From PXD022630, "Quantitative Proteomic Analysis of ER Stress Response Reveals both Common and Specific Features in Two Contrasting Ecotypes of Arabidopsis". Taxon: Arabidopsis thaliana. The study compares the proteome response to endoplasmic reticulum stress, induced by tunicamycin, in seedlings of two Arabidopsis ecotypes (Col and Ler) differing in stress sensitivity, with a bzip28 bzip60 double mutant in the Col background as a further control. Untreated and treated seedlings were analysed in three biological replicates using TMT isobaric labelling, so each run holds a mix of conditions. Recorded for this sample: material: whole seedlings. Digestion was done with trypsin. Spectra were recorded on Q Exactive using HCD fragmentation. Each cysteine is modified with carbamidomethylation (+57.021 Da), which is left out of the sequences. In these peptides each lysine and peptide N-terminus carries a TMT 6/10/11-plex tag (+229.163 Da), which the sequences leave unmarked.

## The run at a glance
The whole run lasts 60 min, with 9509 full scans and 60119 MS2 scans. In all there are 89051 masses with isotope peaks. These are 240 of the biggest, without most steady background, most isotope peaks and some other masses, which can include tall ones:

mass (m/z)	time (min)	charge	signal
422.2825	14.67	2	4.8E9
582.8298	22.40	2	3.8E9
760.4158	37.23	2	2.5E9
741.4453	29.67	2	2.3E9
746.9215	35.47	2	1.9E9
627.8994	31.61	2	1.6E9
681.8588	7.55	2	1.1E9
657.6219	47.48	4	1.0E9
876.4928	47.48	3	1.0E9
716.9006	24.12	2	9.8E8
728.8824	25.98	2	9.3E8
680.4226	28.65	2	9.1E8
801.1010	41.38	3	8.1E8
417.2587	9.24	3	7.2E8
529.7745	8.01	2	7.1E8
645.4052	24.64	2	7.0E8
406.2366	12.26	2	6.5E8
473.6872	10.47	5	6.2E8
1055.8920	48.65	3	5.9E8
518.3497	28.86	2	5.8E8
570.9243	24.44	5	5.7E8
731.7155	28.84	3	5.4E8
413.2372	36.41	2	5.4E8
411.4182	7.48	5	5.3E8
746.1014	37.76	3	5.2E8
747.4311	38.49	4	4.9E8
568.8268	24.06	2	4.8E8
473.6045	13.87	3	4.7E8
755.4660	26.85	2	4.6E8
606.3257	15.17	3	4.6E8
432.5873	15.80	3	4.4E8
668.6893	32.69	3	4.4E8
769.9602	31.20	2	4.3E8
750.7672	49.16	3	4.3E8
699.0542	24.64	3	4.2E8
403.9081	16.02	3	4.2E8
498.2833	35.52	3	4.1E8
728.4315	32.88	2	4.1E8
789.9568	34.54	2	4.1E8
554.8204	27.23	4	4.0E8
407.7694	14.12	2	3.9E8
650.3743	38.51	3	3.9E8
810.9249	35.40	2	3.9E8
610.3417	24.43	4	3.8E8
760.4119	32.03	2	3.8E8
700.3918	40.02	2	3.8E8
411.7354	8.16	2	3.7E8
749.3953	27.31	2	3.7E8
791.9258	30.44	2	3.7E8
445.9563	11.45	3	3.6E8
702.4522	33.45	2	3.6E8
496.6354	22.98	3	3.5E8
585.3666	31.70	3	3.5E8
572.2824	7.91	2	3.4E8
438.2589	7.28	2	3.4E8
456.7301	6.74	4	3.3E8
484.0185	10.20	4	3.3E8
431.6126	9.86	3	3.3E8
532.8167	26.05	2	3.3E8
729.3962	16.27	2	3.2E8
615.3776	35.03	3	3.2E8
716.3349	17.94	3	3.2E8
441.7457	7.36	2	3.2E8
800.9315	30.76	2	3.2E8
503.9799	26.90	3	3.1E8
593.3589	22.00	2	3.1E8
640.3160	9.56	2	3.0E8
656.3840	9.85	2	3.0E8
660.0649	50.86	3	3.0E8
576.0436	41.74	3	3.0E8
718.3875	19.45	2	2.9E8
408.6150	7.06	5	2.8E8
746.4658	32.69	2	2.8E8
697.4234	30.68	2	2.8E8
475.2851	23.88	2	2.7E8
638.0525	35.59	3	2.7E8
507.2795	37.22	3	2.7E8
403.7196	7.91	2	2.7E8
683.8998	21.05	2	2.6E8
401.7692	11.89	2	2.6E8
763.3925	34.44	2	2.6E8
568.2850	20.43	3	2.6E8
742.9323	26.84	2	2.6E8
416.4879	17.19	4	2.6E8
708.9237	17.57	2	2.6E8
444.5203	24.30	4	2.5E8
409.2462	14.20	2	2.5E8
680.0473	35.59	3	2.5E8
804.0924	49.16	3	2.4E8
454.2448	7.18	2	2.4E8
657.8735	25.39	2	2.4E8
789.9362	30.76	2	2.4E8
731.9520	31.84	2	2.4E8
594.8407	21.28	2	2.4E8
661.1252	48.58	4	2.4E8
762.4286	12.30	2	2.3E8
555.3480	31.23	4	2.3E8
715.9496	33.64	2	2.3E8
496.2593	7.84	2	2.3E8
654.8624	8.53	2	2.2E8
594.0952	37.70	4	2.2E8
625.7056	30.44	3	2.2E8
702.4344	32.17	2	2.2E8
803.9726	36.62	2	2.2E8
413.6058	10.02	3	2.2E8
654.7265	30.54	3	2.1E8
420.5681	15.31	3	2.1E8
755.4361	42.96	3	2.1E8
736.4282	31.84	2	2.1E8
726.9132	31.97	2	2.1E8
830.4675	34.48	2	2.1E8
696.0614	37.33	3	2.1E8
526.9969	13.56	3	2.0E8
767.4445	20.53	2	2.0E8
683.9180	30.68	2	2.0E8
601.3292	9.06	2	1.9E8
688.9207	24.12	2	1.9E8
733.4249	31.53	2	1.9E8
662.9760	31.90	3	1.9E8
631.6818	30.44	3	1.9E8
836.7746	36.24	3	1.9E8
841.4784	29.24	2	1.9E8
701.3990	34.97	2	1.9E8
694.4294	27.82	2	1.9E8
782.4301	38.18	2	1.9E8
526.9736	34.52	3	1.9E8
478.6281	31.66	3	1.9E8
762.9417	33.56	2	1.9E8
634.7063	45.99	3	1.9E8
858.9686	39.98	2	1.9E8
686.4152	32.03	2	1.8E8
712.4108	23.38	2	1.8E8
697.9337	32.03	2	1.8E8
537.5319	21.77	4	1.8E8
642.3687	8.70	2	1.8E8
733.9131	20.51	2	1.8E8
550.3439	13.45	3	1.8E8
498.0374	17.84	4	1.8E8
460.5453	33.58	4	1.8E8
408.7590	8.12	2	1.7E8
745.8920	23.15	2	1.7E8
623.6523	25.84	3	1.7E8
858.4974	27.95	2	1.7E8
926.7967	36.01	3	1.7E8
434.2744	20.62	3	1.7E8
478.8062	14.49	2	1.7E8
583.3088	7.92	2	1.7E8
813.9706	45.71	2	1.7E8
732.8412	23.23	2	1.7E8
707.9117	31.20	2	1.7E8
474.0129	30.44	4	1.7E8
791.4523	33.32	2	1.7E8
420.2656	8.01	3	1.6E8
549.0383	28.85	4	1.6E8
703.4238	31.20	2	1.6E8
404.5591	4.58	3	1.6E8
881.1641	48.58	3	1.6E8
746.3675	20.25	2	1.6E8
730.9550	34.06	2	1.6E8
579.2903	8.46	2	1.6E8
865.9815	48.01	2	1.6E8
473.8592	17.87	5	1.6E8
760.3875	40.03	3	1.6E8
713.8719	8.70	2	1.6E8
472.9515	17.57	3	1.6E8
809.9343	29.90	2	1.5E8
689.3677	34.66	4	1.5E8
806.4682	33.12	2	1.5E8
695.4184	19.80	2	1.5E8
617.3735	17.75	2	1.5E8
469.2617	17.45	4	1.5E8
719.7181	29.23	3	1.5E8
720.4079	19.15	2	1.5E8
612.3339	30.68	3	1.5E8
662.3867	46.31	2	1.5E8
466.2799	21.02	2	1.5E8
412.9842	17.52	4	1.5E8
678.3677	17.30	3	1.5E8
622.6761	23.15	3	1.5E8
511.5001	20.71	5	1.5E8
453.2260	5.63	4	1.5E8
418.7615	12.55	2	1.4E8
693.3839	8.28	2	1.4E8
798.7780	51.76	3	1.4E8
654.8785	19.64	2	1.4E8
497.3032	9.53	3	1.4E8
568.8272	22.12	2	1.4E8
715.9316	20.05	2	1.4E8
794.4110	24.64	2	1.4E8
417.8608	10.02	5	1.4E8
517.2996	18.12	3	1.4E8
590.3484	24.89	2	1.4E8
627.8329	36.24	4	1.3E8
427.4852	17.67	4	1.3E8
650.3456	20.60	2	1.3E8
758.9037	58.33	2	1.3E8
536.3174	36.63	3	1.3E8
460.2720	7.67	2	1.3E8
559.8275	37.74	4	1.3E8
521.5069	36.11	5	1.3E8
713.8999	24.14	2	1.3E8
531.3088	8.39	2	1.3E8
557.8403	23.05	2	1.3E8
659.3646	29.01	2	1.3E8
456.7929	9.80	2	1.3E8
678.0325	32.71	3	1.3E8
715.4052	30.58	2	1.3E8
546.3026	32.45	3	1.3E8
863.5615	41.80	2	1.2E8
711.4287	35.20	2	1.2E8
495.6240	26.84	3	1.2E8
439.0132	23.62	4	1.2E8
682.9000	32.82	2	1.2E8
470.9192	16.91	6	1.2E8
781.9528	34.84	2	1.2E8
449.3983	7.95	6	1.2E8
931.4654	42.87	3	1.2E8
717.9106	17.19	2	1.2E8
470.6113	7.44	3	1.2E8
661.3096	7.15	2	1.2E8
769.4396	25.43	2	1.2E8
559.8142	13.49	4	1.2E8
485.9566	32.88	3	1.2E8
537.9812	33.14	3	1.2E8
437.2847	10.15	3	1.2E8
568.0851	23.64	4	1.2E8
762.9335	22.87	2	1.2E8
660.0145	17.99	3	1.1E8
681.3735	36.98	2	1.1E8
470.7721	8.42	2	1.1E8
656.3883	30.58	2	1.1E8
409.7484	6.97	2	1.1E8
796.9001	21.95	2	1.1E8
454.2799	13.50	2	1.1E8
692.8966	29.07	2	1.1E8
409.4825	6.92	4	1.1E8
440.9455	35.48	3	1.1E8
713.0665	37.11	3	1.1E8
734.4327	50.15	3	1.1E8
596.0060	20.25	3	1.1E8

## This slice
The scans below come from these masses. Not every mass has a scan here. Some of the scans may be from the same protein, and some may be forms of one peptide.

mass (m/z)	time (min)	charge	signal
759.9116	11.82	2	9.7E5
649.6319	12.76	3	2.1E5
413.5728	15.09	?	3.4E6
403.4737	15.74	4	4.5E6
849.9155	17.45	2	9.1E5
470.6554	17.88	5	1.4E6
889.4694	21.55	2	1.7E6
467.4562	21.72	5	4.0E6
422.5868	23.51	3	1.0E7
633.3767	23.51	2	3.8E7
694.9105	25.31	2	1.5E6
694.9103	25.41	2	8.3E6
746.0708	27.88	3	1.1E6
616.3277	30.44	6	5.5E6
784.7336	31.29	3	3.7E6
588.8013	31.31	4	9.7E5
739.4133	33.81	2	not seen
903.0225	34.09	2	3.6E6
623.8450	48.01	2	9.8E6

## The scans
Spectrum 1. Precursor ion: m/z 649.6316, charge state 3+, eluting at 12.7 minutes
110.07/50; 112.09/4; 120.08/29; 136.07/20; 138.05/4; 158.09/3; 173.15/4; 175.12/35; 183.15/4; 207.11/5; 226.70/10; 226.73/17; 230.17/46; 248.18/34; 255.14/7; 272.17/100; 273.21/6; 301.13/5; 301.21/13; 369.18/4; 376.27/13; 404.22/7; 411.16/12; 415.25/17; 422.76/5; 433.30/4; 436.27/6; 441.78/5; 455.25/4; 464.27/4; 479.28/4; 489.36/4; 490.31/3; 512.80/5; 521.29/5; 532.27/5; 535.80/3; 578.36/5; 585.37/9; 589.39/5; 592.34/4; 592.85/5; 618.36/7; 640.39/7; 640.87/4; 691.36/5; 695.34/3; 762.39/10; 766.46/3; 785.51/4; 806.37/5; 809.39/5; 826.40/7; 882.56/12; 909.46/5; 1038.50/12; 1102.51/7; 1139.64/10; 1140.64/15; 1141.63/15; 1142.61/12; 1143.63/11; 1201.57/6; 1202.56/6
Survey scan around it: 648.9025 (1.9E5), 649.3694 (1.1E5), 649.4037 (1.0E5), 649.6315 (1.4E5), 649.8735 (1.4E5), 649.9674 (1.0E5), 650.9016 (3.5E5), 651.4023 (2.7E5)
Annotated peaks: 110.07 [immonium H], 112.09 [immonium R-17], 120.08 [immonium F], 136.07 [immonium Y], 158.09 [y1-17], 175.12 [y1], 230.17 [cleaved tag], 255.14 [y2-17], 272.17 [y2], 273.21 [a1], 301.13 [int(YH)], 301.21 [b1], 411.16 [int(HGTD)], 436.27 [a2], 464.27 [b2], 521.29 [b3], 691.36 [b5-64], 762.39 [b6-64], 826.40 [b6], 909.46 [b7-64], 1038.50 [b8-64], 1102.51 [b8], 1201.57 [b9-64], 1202.56 [b9-64 13C]
Best hit: AYGM[Oxidation]SAFEYHGTDPR - 99%
Source protein: Flavone 3'-O-methyltransferase 1 (OMT1, Q9FK25)

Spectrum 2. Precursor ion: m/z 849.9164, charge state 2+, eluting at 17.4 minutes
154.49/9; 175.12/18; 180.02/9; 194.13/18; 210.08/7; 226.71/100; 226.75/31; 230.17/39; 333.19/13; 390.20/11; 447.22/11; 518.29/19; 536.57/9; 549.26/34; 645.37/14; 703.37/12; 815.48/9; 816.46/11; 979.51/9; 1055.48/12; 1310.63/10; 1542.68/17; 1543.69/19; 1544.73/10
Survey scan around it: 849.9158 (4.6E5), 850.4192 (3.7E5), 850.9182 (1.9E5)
Annotated peaks: 175.12 [y1], 230.17 [cleaved tag], 333.19 [y3], 390.20 [b1], 447.22 [b2], 518.29 [a3], 549.26 [y5], 645.37 [b4], 815.48 [b6]
Best hit: CGVVGIYGDSEASR - 99%
Source protein: Amidophosphoribosyltransferase 2, chloroplastic (ASE2, Q9STG9)

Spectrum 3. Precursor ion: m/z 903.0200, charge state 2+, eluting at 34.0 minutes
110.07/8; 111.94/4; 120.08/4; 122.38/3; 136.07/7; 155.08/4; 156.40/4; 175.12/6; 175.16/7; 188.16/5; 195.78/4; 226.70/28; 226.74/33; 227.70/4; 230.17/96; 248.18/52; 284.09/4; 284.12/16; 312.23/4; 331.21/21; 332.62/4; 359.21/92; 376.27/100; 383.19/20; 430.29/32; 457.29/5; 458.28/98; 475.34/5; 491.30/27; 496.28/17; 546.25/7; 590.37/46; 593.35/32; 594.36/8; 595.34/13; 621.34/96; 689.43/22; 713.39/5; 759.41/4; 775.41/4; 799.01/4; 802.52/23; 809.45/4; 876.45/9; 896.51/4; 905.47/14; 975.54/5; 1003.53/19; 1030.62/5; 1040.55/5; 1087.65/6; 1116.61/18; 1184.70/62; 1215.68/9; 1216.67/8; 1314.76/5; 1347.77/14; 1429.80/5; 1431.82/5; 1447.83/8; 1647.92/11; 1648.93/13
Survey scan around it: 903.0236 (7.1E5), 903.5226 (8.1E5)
Annotated peaks: 136.07 [immonium Y], 155.08 [int(PG)], 230.17 [cleaved tag], 284.12 [int(PGE)], 312.23 [int(VLV)], 331.21 [a1], 359.21 [b1], 376.27 [y1], 383.19 [int(PGEV)], 430.29 [a2], 458.28 [b2], 491.30 [y2], 496.28 [int(PGEVL)], 590.37 [y3], 593.35 [a3], 594.36 [a3 13C], 595.34 [int(PGEVLV)], 621.34 [b3], 689.43 [y4], 775.41 [b5], 802.52 [y5], 975.54 [a7], 1003.53 [b7], 1030.62 [y7], 1087.65 [y8], 1116.61 [b8], 1184.70 [y9], 1215.68 [b9], 1216.67 [b9 13C], 1314.76 [b10], 1347.77 [y10]
Best hit: EVYPGEVLVVDK - 99%
Source protein: Amidophosphoribosyltransferase 2, chloroplastic (ASE2, Q9STG9) (or a close relative)

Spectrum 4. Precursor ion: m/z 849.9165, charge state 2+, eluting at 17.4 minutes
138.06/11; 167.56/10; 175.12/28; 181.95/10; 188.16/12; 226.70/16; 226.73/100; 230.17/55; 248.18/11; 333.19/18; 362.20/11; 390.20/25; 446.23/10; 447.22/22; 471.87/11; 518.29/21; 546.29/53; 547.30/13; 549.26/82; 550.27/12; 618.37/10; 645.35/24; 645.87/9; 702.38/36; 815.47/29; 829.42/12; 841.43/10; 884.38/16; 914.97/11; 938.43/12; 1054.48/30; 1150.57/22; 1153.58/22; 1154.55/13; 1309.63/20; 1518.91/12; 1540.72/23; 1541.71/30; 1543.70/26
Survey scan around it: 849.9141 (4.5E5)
Same precursor as scan 2 and at about the same time. Recurring here: scan 2's b1, b2, b4, b6, y1, y3 and y5.
Annotated peaks: 175.12 [y1], 230.17 [cleaved tag], 333.19 [y3], 362.20 [a1], 390.20 [b1], 447.22 [b2], 518.29 [a3], 546.29 [b3], 547.30 [b3 13C], 549.26 [y5], 645.35 [b4], 702.38 [b5], 815.47 [b6], 884.38 [y8], 1054.48 [y10], 1150.57 [b9], 1309.63 [y13]
Best hit: CGVVGIYGDSEASR - 99%
Source protein: Amidophosphoribosyltransferase 2, chloroplastic (ASE2, Q9STG9)

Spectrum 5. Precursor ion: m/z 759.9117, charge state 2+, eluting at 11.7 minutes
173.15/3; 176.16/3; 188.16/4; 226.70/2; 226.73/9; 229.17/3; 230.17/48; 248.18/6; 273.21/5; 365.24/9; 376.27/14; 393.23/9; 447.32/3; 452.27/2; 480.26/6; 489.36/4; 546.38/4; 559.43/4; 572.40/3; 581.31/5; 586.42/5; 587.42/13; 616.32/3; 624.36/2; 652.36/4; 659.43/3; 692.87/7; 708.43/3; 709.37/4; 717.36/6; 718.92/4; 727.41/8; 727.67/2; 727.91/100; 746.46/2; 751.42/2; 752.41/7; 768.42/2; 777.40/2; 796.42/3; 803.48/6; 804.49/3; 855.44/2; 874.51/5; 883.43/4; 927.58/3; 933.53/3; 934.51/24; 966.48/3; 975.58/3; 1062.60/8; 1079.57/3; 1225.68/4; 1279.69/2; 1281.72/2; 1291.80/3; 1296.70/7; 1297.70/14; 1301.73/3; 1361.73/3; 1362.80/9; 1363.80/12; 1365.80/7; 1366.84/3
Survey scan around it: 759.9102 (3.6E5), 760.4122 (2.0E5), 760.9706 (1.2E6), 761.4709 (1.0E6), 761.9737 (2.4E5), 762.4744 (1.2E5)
Annotated peaks: 230.17 [cleaved tag], 365.24 [a1], 376.27 [y1], 393.23 [b1], 452.27 [a2], 480.26 [b2], 489.36 [y2], 572.40 [y3-64], 581.31 [b3], 659.43 [y4-64], 709.37 [b5], 727.91 [parent-64^2+], 746.46 [y5-64], 803.48 [y6-64], 804.49 [y6-64 13C], 855.44 [a7], 874.51 [y7-64], 883.43 [b7], 1062.60 [y9-64]
Best hit: YSTAGSSM[Oxidation]LK - 90%
Source protein: Amidophosphoribosyltransferase 2, chloroplastic (ASE2, Q9STG9)

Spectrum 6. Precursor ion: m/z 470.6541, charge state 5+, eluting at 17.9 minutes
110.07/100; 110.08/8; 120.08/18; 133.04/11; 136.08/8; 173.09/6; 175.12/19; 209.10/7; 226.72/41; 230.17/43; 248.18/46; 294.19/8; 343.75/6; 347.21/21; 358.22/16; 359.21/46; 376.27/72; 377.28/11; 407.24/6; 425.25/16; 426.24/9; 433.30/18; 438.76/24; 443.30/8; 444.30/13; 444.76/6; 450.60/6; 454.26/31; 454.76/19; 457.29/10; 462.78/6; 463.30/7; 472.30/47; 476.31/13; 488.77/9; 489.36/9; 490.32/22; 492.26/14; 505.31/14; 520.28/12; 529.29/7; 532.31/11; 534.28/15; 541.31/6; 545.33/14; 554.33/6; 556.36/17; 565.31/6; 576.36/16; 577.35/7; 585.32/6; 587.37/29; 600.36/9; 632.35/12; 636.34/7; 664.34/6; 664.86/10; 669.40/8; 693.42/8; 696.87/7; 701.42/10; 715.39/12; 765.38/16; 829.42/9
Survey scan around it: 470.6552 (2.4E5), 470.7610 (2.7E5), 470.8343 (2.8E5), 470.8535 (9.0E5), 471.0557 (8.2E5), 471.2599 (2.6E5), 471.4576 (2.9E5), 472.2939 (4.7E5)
Annotated peaks: 110.07 [immonium H], 133.04 [immonium C(cam)], 230.17 [cleaved tag], 294.19 [y4^2+], 347.21 [b4^2+], 358.22 [b1], 376.27 [y1], 377.28 [y1 13C], 433.30 [y2], 454.26 [b6^2+], 454.76 [b6^2+ 13C], 457.29 [b2], 490.32 [y3], 534.28 [b7^2+], 556.36 [b3], 585.32 [y9^2+], 587.37 [y4], 664.34 [b9^2+], 693.42 [b4], 701.42 [y5]
Best hit: QVVHVDCIM[Oxidation]LAHNPGGK - 99%
Source protein: Flavone 3'-O-methyltransferase 1 (OMT1, Q9FK25)

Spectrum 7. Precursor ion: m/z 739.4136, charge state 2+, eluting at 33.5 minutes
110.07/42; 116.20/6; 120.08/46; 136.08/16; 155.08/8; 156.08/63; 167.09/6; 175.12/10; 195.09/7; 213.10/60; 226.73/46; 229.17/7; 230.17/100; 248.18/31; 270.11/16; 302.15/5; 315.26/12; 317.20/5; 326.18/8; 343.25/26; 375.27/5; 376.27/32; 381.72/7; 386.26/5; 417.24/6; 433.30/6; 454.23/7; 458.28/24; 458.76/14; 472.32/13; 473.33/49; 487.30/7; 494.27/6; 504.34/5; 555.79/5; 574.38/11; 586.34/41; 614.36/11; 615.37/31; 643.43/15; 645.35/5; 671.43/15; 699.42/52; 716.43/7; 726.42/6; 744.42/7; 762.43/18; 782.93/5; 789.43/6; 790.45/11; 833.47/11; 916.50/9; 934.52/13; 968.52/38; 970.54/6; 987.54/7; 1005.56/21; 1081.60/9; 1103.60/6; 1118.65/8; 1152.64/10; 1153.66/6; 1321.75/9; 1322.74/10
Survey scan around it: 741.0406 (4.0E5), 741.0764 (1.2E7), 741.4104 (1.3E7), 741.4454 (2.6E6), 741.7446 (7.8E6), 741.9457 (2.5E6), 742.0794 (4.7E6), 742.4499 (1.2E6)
Annotated peaks: 110.07 [immonium H], 156.08 [y1], 195.09 [y2-18], 213.10 [y2], 230.17 [cleaved tag], 270.11 [int(PGD)], 315.26 [a1], 326.18 [y3], 343.25 [b1], 454.23 [int(DQLP)], 458.28 [b2], 586.34 [b3], 671.43 [a4], 699.42 [b4], 968.52 [b7], 1081.60 [b8], 1152.64 [b9], 1153.66 [b9 13C], 1322.74 [b11]
Best hit: LDQLPGDIAIGH - 99%
Source protein: Amidophosphoribosyltransferase 2, chloroplastic (ASE2, Q9STG9)

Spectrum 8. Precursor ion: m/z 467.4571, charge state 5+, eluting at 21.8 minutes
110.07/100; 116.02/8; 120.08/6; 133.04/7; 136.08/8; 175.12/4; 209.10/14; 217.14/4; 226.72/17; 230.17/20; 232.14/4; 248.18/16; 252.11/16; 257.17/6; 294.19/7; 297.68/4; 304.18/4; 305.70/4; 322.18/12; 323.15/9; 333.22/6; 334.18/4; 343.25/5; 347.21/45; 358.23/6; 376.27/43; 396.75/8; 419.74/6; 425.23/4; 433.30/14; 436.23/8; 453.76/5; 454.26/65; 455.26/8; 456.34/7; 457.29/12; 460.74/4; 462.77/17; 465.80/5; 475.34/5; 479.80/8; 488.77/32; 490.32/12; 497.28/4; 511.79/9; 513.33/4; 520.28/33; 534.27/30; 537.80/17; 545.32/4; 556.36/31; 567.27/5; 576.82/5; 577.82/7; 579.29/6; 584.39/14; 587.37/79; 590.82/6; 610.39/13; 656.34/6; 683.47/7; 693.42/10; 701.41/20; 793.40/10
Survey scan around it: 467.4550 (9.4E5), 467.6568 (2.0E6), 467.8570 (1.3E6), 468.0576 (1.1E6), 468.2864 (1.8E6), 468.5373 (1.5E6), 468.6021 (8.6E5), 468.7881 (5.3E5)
Compared with scan 6, this peptide measures about 15.99 Da lighter. Recurring here: scan 6's b6^2+, b7^2+, y1, y2, y3, y4, y4^2+ and y5. Shifted by that mass, divided by the ion's charge: scan 6's b9^2+ to 656.34.
Annotated peaks: 110.07 [immonium H], 133.04 [immonium C(cam)], 209.10 [int(AH)], 230.17 [cleaved tag], 252.11 [int(HN)], 294.19 [y4^2+], 322.18 [int(LAH)], 323.15 [int(AHN)], 347.21 [b4^2+], 358.23 [b1], 376.27 [y1], 396.75 [b5^2+], 419.74 [y6^2+], 433.30 [y2], 436.23 [int(LAHN)], 454.26 [b6^2+], 455.26 [y7^2+], 457.29 [b2], 490.32 [y3], 511.79 [y8^2+], 534.27 [b7^2+], 556.36 [b3], 587.37 [y4], 590.82 [b8^2+], 656.34 [b9^2+], 693.42 [b4], 701.41 [y5]
Best hit: QVVHVDCIMLAHNPGGK - 99%
Source protein: Flavone 3'-O-methyltransferase 1 (OMT1, Q9FK25)

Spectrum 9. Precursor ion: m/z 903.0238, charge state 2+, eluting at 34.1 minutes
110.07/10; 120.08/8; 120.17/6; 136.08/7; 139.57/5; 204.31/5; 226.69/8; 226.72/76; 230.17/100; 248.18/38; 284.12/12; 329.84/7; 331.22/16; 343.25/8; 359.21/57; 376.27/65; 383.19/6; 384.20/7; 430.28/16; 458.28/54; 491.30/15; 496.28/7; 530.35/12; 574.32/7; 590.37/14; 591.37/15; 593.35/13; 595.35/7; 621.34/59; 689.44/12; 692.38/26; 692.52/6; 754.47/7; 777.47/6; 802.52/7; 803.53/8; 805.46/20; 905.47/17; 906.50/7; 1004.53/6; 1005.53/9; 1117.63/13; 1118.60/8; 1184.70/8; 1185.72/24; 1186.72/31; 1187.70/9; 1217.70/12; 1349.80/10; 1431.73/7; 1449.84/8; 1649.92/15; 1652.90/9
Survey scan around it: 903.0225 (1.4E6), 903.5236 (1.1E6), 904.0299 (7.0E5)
The same precursor as scan 3 and at about the same time. The peaks in common include that scan's b2, b3, y1, y2, y3, y4, y5 and y9.
Annotated peaks: 136.08 [immonium Y], 230.17 [cleaved tag], 284.12 [int(PGE)], 331.22 [a1], 359.21 [b1], 376.27 [y1], 383.19 [int(PGEV)], 430.28 [a2], 458.28 [b2], 491.30 [y2], 496.28 [int(PGEVL)], 590.37 [y3], 593.35 [a3], 621.34 [b3], 689.44 [y4], 802.52 [y5], 1184.70 [y9]
Best hit: EVYPGEVLVVDK - 99%
Source protein: Amidophosphoribosyltransferase 2, chloroplastic (ASE2, Q9STG9) (or a close relative)

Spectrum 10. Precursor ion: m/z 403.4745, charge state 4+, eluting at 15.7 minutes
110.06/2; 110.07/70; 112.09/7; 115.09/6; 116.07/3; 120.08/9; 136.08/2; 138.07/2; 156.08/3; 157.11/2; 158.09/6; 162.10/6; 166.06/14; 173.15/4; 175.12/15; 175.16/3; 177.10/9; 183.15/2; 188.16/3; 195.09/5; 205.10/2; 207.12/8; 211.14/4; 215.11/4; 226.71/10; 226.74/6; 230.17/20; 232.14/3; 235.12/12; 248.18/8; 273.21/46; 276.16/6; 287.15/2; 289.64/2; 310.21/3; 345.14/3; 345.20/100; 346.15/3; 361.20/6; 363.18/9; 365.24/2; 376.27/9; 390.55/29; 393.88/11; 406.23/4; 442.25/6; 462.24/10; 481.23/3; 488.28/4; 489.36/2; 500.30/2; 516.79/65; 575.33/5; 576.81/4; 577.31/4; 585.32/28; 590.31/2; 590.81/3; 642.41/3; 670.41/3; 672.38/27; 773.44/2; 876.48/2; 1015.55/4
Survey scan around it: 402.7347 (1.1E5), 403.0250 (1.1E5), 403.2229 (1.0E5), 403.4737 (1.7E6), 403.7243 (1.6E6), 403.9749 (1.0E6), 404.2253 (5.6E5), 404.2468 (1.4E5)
Annotated peaks: 110.07 [immonium H], 112.09 [immonium R-17], 120.08 [immonium F], 157.11 [y1-18], 158.09 [y1-17], 175.12 [y1], 177.10 [int(GF-28)], 183.15 [int(PL-28)], 195.09 [int(HG)], 205.10 [int(GF)], 207.12 [int(PH-28)], 211.14 [int(PL)], 215.11 [y2-17], 230.17 [cleaved tag], 232.14 [y2], 235.12 [int(PH)], 310.21 [int(PLV)], 345.20 [b1], 346.15 [y3-17], 361.20 [int(GFR)], 363.18 [y3], 390.55 [y10^3+], 406.23 [y7-17^2+], 442.25 [b2], 462.24 [y4], 488.28 [y8^2+], 516.79 [y9^2+], 575.33 [y5], 576.81 [y10-17^2+], 577.31 [y10-17^2+ 13C], 585.32 [y10^2+], 672.38 [y6], 1015.55 [y9-17]
Best hit: DPHGFRPLVMGR - 99%
Source protein: Amidophosphoribosyltransferase 2, chloroplastic (ASE2, Q9STG9)

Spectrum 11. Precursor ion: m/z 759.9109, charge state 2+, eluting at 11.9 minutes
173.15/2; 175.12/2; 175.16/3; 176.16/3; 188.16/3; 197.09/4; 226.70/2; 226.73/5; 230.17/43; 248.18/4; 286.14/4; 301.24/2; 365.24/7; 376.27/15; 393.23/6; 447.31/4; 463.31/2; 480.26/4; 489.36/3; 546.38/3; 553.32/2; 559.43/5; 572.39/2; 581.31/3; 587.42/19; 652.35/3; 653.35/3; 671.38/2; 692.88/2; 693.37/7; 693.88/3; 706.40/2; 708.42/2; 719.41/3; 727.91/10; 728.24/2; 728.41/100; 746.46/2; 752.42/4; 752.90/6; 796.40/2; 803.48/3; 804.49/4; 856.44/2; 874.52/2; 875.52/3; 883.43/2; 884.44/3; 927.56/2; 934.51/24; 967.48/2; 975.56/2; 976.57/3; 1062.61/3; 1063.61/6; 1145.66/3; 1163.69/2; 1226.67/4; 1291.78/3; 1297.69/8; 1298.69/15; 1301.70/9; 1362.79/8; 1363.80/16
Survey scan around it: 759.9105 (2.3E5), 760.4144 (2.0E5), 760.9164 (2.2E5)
Same precursor as scan 5 and at about the same time. Shared peaks include that scan's b1, b2, b3, b7, y1 and y2.
Annotated peaks: 230.17 [cleaved tag], 365.24 [a1], 376.27 [y1], 393.23 [b1], 480.26 [b2], 489.36 [y2], 553.32 [a3], 572.39 [y3-64], 581.31 [b3], 652.35 [b4], 706.40 [y4-17], 727.91 [parent-64^2+], 746.46 [y5-64], 796.40 [b6], 803.48 [y6-64], 874.52 [y7-64], 883.43 [b7], 884.44 [b7 13C], 975.56 [y8-64]
Best hit: YSTAGSSM[Oxidation]LK - 90%
Source protein: Amidophosphoribosyltransferase 2, chloroplastic (ASE2, Q9STG9)

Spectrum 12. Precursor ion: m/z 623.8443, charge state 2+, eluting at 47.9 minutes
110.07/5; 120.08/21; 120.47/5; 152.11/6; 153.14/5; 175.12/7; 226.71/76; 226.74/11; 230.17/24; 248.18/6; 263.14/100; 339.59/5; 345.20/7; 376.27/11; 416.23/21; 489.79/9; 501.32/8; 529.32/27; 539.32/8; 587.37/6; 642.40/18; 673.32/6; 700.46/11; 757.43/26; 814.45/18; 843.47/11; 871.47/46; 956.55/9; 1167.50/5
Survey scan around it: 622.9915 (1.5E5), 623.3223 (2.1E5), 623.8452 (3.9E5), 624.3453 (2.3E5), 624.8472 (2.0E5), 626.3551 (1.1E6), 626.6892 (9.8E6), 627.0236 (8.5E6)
Annotated peaks: 120.08 [immonium F], 230.17 [cleaved tag], 263.14 [y2], 345.20 [b1], 416.23 [b2], 501.32 [a3], 529.32 [b3], 642.40 [b4], 757.43 [b5], 814.45 [b6], 843.47 [a7], 871.47 [b7]
Best hit: DAILDGGIPF - 99%
Source protein: Flavone 3'-O-methyltransferase 1 (OMT1, Q9FK25)

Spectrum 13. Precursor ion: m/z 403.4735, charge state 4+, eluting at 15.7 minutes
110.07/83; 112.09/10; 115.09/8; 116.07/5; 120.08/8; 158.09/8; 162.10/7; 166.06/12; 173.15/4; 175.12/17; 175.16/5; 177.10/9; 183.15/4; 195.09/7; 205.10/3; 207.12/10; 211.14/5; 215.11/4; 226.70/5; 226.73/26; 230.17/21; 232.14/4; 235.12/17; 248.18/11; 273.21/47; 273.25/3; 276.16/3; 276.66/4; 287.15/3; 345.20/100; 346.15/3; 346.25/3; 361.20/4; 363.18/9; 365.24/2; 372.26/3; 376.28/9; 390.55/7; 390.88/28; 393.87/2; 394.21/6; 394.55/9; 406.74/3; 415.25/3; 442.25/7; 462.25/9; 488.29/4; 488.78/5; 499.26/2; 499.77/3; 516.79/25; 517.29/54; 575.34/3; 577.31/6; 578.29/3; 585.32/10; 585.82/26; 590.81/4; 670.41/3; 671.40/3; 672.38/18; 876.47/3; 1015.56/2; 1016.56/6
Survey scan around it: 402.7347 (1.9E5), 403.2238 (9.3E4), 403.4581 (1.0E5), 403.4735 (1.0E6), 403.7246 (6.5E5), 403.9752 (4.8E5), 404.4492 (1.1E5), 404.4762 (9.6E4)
The same precursor as scan 10 and at about the same time. Recurring here: that scan's y3, y4, y5, y6, y8^2+, y9^2+, y10^2+ and y10^3+.
Annotated peaks: 110.07 [immonium H], 112.09 [immonium R-17], 120.08 [immonium F], 158.09 [y1-17], 175.12 [y1], 177.10 [int(GF-28)], 183.15 [int(PL-28)], 195.09 [int(HG)], 205.10 [int(GF)], 207.12 [int(PH-28)], 211.14 [int(PL)], 215.11 [y2-17], 230.17 [cleaved tag], 232.14 [y2], 235.12 [int(PH)], 345.20 [b1], 346.15 [y3-17], 361.20 [int(GFR)], 363.18 [y3], 390.55 [y10^3+], 442.25 [b2], 462.25 [y4], 488.29 [y8^2+], 516.79 [y9^2+], 575.34 [y5], 585.32 [y10^2+], 672.38 [y6], 1015.56 [y9-17]
Best hit: DPHGFRPLVMGR - 99%
Source protein: Amidophosphoribosyltransferase 2, chloroplastic (ASE2, Q9STG9)

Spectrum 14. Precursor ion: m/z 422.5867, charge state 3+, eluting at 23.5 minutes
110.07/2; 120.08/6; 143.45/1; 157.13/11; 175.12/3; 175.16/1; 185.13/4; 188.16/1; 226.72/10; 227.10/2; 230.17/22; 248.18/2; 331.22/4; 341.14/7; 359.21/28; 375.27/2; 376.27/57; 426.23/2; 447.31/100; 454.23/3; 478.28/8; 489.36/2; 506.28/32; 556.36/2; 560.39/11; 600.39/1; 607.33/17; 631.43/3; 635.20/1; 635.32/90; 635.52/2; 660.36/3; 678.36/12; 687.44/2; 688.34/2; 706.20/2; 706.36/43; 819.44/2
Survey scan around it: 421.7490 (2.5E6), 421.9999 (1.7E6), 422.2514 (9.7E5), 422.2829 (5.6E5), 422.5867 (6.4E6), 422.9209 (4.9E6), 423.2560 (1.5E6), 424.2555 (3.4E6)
Annotated peaks: 120.08 [immonium F], 157.13 [int(AL-28)], 185.13 [int(AL)], 230.17 [cleaved tag], 331.22 [a1], 359.21 [b1], 376.27 [y1], 447.31 [y2], 478.28 [a2], 506.28 [b2], 560.39 [y3], 607.33 [a3], 631.43 [y4], 635.32 [b3], 678.36 [a4], 688.34 [b4-18], 706.36 [b4], 819.44 [b5]
Best hit: EFEALAK - 99%
Source protein: Flavone 3'-O-methyltransferase 1 (OMT1, Q9FK25)

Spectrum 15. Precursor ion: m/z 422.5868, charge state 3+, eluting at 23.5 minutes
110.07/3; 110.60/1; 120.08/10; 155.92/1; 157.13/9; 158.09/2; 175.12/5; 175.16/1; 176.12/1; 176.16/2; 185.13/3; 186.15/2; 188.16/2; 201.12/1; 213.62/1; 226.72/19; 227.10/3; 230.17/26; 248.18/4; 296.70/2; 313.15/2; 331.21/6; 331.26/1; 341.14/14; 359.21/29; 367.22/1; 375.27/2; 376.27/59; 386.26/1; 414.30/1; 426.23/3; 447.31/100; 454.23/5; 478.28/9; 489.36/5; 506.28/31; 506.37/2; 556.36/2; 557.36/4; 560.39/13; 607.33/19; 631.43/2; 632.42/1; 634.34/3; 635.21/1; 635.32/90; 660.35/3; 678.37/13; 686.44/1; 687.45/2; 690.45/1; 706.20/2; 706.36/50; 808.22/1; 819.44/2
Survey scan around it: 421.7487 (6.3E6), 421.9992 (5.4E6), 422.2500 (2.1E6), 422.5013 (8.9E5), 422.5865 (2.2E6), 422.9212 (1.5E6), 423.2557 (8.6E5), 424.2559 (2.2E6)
Same precursor as scan 14 and at about the same time. The peaks in common include that scan's b2, b3, b4, b5, y1, y2, y3 and y4.
Annotated peaks: 120.08 [immonium F], 157.13 [int(AL-28)], 185.13 [int(AL)], 230.17 [cleaved tag], 331.21 [a1], 359.21 [b1], 376.27 [y1], 447.31 [y2], 478.28 [a2], 506.28 [b2], 560.39 [y3], 607.33 [a3], 631.43 [y4], 632.42 [y4 13C], 635.32 [b3], 678.37 [a4], 706.36 [b4], 819.44 [b5]
Best hit: EFEALAK - 99%
Source protein: Flavone 3'-O-methyltransferase 1 (OMT1, Q9FK25)

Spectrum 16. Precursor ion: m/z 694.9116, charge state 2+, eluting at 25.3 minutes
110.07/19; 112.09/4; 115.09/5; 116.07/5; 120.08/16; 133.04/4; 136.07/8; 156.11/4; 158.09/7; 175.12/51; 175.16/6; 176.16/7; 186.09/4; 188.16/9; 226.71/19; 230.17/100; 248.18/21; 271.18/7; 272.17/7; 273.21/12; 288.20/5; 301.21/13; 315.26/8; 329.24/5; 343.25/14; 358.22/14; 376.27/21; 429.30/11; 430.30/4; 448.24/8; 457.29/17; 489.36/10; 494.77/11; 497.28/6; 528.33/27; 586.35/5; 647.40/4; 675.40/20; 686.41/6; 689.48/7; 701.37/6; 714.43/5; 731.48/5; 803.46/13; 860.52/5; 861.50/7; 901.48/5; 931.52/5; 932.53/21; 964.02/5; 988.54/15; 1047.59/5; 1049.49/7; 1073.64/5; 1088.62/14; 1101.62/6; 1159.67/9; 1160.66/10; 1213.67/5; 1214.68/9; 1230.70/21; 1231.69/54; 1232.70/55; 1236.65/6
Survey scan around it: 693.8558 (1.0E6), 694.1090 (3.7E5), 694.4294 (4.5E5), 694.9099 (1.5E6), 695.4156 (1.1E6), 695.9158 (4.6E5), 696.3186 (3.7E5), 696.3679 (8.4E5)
Annotated peaks: 112.09 [immonium R-17], 120.08 [immonium F], 158.09 [y1-17], 175.12 [y1], 230.17 [cleaved tag], 271.18 [y2-17], 273.21 [a1], 288.20 [y2], 301.21 [b1], 358.22 [b2], 429.30 [a3], 457.29 [b3], 528.33 [b4], 586.35 [y5], 647.40 [a5], 675.40 [b5], 686.41 [parent-17^2+], 714.43 [y6], 803.46 [b6], 861.50 [y7], 931.52 [b7], 932.53 [y8], 988.54 [b8], 1073.64 [a9], 1088.62 [y10], 1101.62 [b9], 1214.68 [b10]
Best hit: AGVAFQQGLIR - 99%
Source protein: Amidophosphoribosyltransferase 2, chloroplastic (ASE2, Q9STG9)

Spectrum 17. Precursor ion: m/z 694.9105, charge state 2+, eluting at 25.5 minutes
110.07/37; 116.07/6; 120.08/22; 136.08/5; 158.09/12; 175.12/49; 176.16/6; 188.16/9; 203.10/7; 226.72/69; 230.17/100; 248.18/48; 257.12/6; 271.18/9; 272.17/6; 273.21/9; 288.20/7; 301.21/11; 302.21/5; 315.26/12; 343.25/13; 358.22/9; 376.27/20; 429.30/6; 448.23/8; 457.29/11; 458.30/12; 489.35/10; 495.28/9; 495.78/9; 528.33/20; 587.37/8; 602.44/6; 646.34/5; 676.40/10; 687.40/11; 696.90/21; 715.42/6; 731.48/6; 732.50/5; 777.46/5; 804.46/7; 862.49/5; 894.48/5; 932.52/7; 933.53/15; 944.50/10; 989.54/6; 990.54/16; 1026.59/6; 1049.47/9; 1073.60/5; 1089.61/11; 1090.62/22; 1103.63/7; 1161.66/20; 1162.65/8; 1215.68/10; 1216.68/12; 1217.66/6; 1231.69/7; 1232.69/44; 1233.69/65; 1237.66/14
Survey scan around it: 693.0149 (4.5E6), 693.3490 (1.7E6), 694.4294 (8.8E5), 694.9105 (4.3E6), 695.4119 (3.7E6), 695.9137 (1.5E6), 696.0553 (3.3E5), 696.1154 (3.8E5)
The same precursor as scan 16 and at about the same time. Recurring here: scan 16's b1, b2, b3, b4, y1, y2 and y8.
Annotated peaks: 120.08 [immonium F], 158.09 [y1-17], 175.12 [y1], 230.17 [cleaved tag], 271.18 [y2-17], 273.21 [a1], 288.20 [y2], 301.21 [b1], 302.21 [b1 13C], 358.22 [b2], 429.30 [a3], 457.29 [b3], 458.30 [y4], 528.33 [b4], 932.52 [y8]
Best hit: AGVAFQQGLIR - 99%
Source protein: Amidophosphoribosyltransferase 2, chloroplastic (ASE2, Q9STG9)

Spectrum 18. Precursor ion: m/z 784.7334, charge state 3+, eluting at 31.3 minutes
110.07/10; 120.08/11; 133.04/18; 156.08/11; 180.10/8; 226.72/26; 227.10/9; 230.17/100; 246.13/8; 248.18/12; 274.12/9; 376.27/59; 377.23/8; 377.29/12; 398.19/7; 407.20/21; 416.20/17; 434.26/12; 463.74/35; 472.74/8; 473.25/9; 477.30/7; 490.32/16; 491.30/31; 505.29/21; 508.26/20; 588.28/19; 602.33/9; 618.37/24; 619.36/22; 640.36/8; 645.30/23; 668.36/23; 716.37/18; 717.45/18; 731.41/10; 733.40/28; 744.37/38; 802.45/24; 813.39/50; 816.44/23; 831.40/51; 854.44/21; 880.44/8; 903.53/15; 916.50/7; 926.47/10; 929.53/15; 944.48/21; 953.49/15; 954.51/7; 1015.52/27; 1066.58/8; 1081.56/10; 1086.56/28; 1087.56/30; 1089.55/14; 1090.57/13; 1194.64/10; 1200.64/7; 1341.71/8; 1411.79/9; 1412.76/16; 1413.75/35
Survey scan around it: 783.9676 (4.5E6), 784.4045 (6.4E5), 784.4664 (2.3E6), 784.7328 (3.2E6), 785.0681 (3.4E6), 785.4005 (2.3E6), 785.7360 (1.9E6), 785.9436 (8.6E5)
Annotated peaks: 133.04 [immonium C(cam)], 230.17 [cleaved tag], 376.27 [y1], 473.25 [b2], 491.30 [y2], 588.28 [b3], 602.33 [y3-17], 619.36 [y3], 645.30 [b4], 716.37 [y4-17], 733.40 [y4], 744.37 [b5], 813.39 [b6-18], 816.44 [y5-64], 831.40 [b6], 854.44 [y13^2+], 880.44 [y5], 916.50 [a7], 926.47 [b7-18], 929.53 [y6-64], 944.48 [b7], 1015.52 [b8], 1086.56 [b9], 1087.56 [b9 13C], 1089.55 [y7-64], 1090.57 [y7-64 13C]
Best hit: NEDGVSIAALCLM[Oxidation]NQDK - 99%
Source protein: Flavone 3'-O-methyltransferase 1 (OMT1, Q9FK25)

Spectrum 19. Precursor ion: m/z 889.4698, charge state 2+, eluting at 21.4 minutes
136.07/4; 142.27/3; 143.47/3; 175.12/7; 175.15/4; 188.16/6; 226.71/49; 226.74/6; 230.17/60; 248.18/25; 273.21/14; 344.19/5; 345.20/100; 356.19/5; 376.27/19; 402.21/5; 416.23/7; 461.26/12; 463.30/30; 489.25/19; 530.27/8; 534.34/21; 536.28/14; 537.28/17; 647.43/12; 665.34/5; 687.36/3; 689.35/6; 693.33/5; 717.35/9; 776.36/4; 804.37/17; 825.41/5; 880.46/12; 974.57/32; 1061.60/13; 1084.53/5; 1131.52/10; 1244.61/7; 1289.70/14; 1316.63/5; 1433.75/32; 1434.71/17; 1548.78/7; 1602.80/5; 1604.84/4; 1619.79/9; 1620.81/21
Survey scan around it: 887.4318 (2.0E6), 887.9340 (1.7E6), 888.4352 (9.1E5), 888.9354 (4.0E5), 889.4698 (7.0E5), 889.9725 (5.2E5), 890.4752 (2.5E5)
Annotated peaks: 230.17 [cleaved tag], 345.20 [b1], 376.27 [y1], 402.21 [b2], 461.26 [a3], 463.30 [y2], 489.25 [b3], 534.34 [y3], 647.43 [y4], 689.35 [a5], 717.35 [b5], 804.37 [b6], 880.46 [parent-18^2+], 974.57 [y7], 1061.60 [y8], 1131.52 [b9], 1244.61 [b10], 1289.70 [y10], 1433.75 [y12]
Best hit: N[Deamidated]GSPMSPTEIASK - 99%
Source protein: Flavone 3'-O-methyltransferase 1 (OMT1, Q9FK25)

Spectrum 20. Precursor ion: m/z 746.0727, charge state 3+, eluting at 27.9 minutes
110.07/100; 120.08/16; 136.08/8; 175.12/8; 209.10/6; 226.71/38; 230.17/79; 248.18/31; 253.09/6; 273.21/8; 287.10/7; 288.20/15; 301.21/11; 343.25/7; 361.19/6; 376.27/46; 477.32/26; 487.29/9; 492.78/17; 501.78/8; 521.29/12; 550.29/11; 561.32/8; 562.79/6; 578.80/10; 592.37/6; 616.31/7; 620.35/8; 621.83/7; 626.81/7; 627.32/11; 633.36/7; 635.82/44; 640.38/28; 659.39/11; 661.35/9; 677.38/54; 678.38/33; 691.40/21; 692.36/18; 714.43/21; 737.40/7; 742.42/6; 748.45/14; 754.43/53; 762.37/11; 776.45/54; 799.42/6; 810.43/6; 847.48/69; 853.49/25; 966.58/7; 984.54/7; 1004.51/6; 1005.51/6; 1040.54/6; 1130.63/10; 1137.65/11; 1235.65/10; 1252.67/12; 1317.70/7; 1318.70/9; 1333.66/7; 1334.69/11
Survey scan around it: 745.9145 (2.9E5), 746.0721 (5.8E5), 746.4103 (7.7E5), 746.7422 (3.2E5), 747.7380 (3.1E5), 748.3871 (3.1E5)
Annotated peaks: 110.07 [immonium H], 120.08 [immonium F], 136.08 [immonium Y], 209.10 [int(AH)], 230.17 [cleaved tag], 253.09 [int(HN[Deamidated])], 287.10 [int(N[Deamidated]GN)], 376.27 [y1], 477.32 [y2], 492.78 [b8^2+], 521.29 [b3], 550.29 [b9^2+], 578.80 [b10^2+], 592.37 [a4], 620.35 [b4], 626.81 [b11-18^2+], 635.82 [b11^2+], 640.38 [y3], 677.38 [b5], 678.38 [b5 13C], 692.36 [b12^2+], 737.40 [y4-17], 748.45 [a6], 754.43 [y4], 776.45 [b6], 847.48 [b7], 853.49 [y5], 966.58 [y6], 984.54 [b8], 1137.65 [y8], 1235.65 [y9-17], 1252.67 [y9]
Best hit: FGSVGVAHN[Deamidated]GNLVNYTK - 99%
Source protein: Amidophosphoribosyltransferase 2, chloroplastic (ASE2, Q9STG9)

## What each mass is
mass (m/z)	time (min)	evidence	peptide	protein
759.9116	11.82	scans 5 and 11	YSTAGSSM[Oxidation]LK	ASE2
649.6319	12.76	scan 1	AYGM[Oxidation]SAFEYHGTDPR	OMT1
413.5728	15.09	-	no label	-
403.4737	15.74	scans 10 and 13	DPHGFRPLVMGR	ASE2
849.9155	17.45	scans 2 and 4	CGVVGIYGDSEASR	ASE2
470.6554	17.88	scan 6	QVVHVDCIM[Oxidation]LAHNPGGK	OMT1
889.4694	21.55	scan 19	N[Deamidated]GSPMSPTEIASK	OMT1
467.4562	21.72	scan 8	QVVHVDCIMLAHNPGGK	OMT1
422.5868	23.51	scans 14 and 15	EFEALAK	OMT1
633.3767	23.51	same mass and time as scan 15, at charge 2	EFEALAK	OMT1
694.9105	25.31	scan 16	AGVAFQQGLIR	ASE2
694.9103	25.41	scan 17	AGVAFQQGLIR	ASE2
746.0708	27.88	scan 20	FGSVGVAHN[Deamidated]GNLVNYTK	ASE2
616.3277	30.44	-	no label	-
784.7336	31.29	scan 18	NEDGVSIAALCLM[Oxidation]NQDK	OMT1
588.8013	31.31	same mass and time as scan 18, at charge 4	NEDGVSIAALCLM[Oxidation]NQDK	OMT1
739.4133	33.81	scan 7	LDQLPGDIAIGH	ASE2
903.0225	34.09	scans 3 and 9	EVYPGEVLVVDK	ASE2 (or a close relative)
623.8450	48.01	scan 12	DAILDGGIPF	OMT1

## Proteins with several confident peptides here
- Scans 1, 6, 8, 12, 14, 15, 18 and 19: 6 peptides of Flavone 3'-O-methyltransferase 1 (OMT1, Q9FK25). These scans cover residues 51-63, 116-132, 143-152, 155-169, 310-326 and 332-338 of its 363 residues.
- Scans 2, 3, 4, 5, 7, 9, 10, 11, 13, 16, 17 and 20: 7 peptides of Amidophosphoribosyltransferase 2, chloroplastic (ASE2, Q9STG9). These scans cover residues 87-100, 146-157, 160-169, 180-196, 259-270, 295-306 and 382-392 of its 561 residues. 1 of the peptides could also come from a close relative.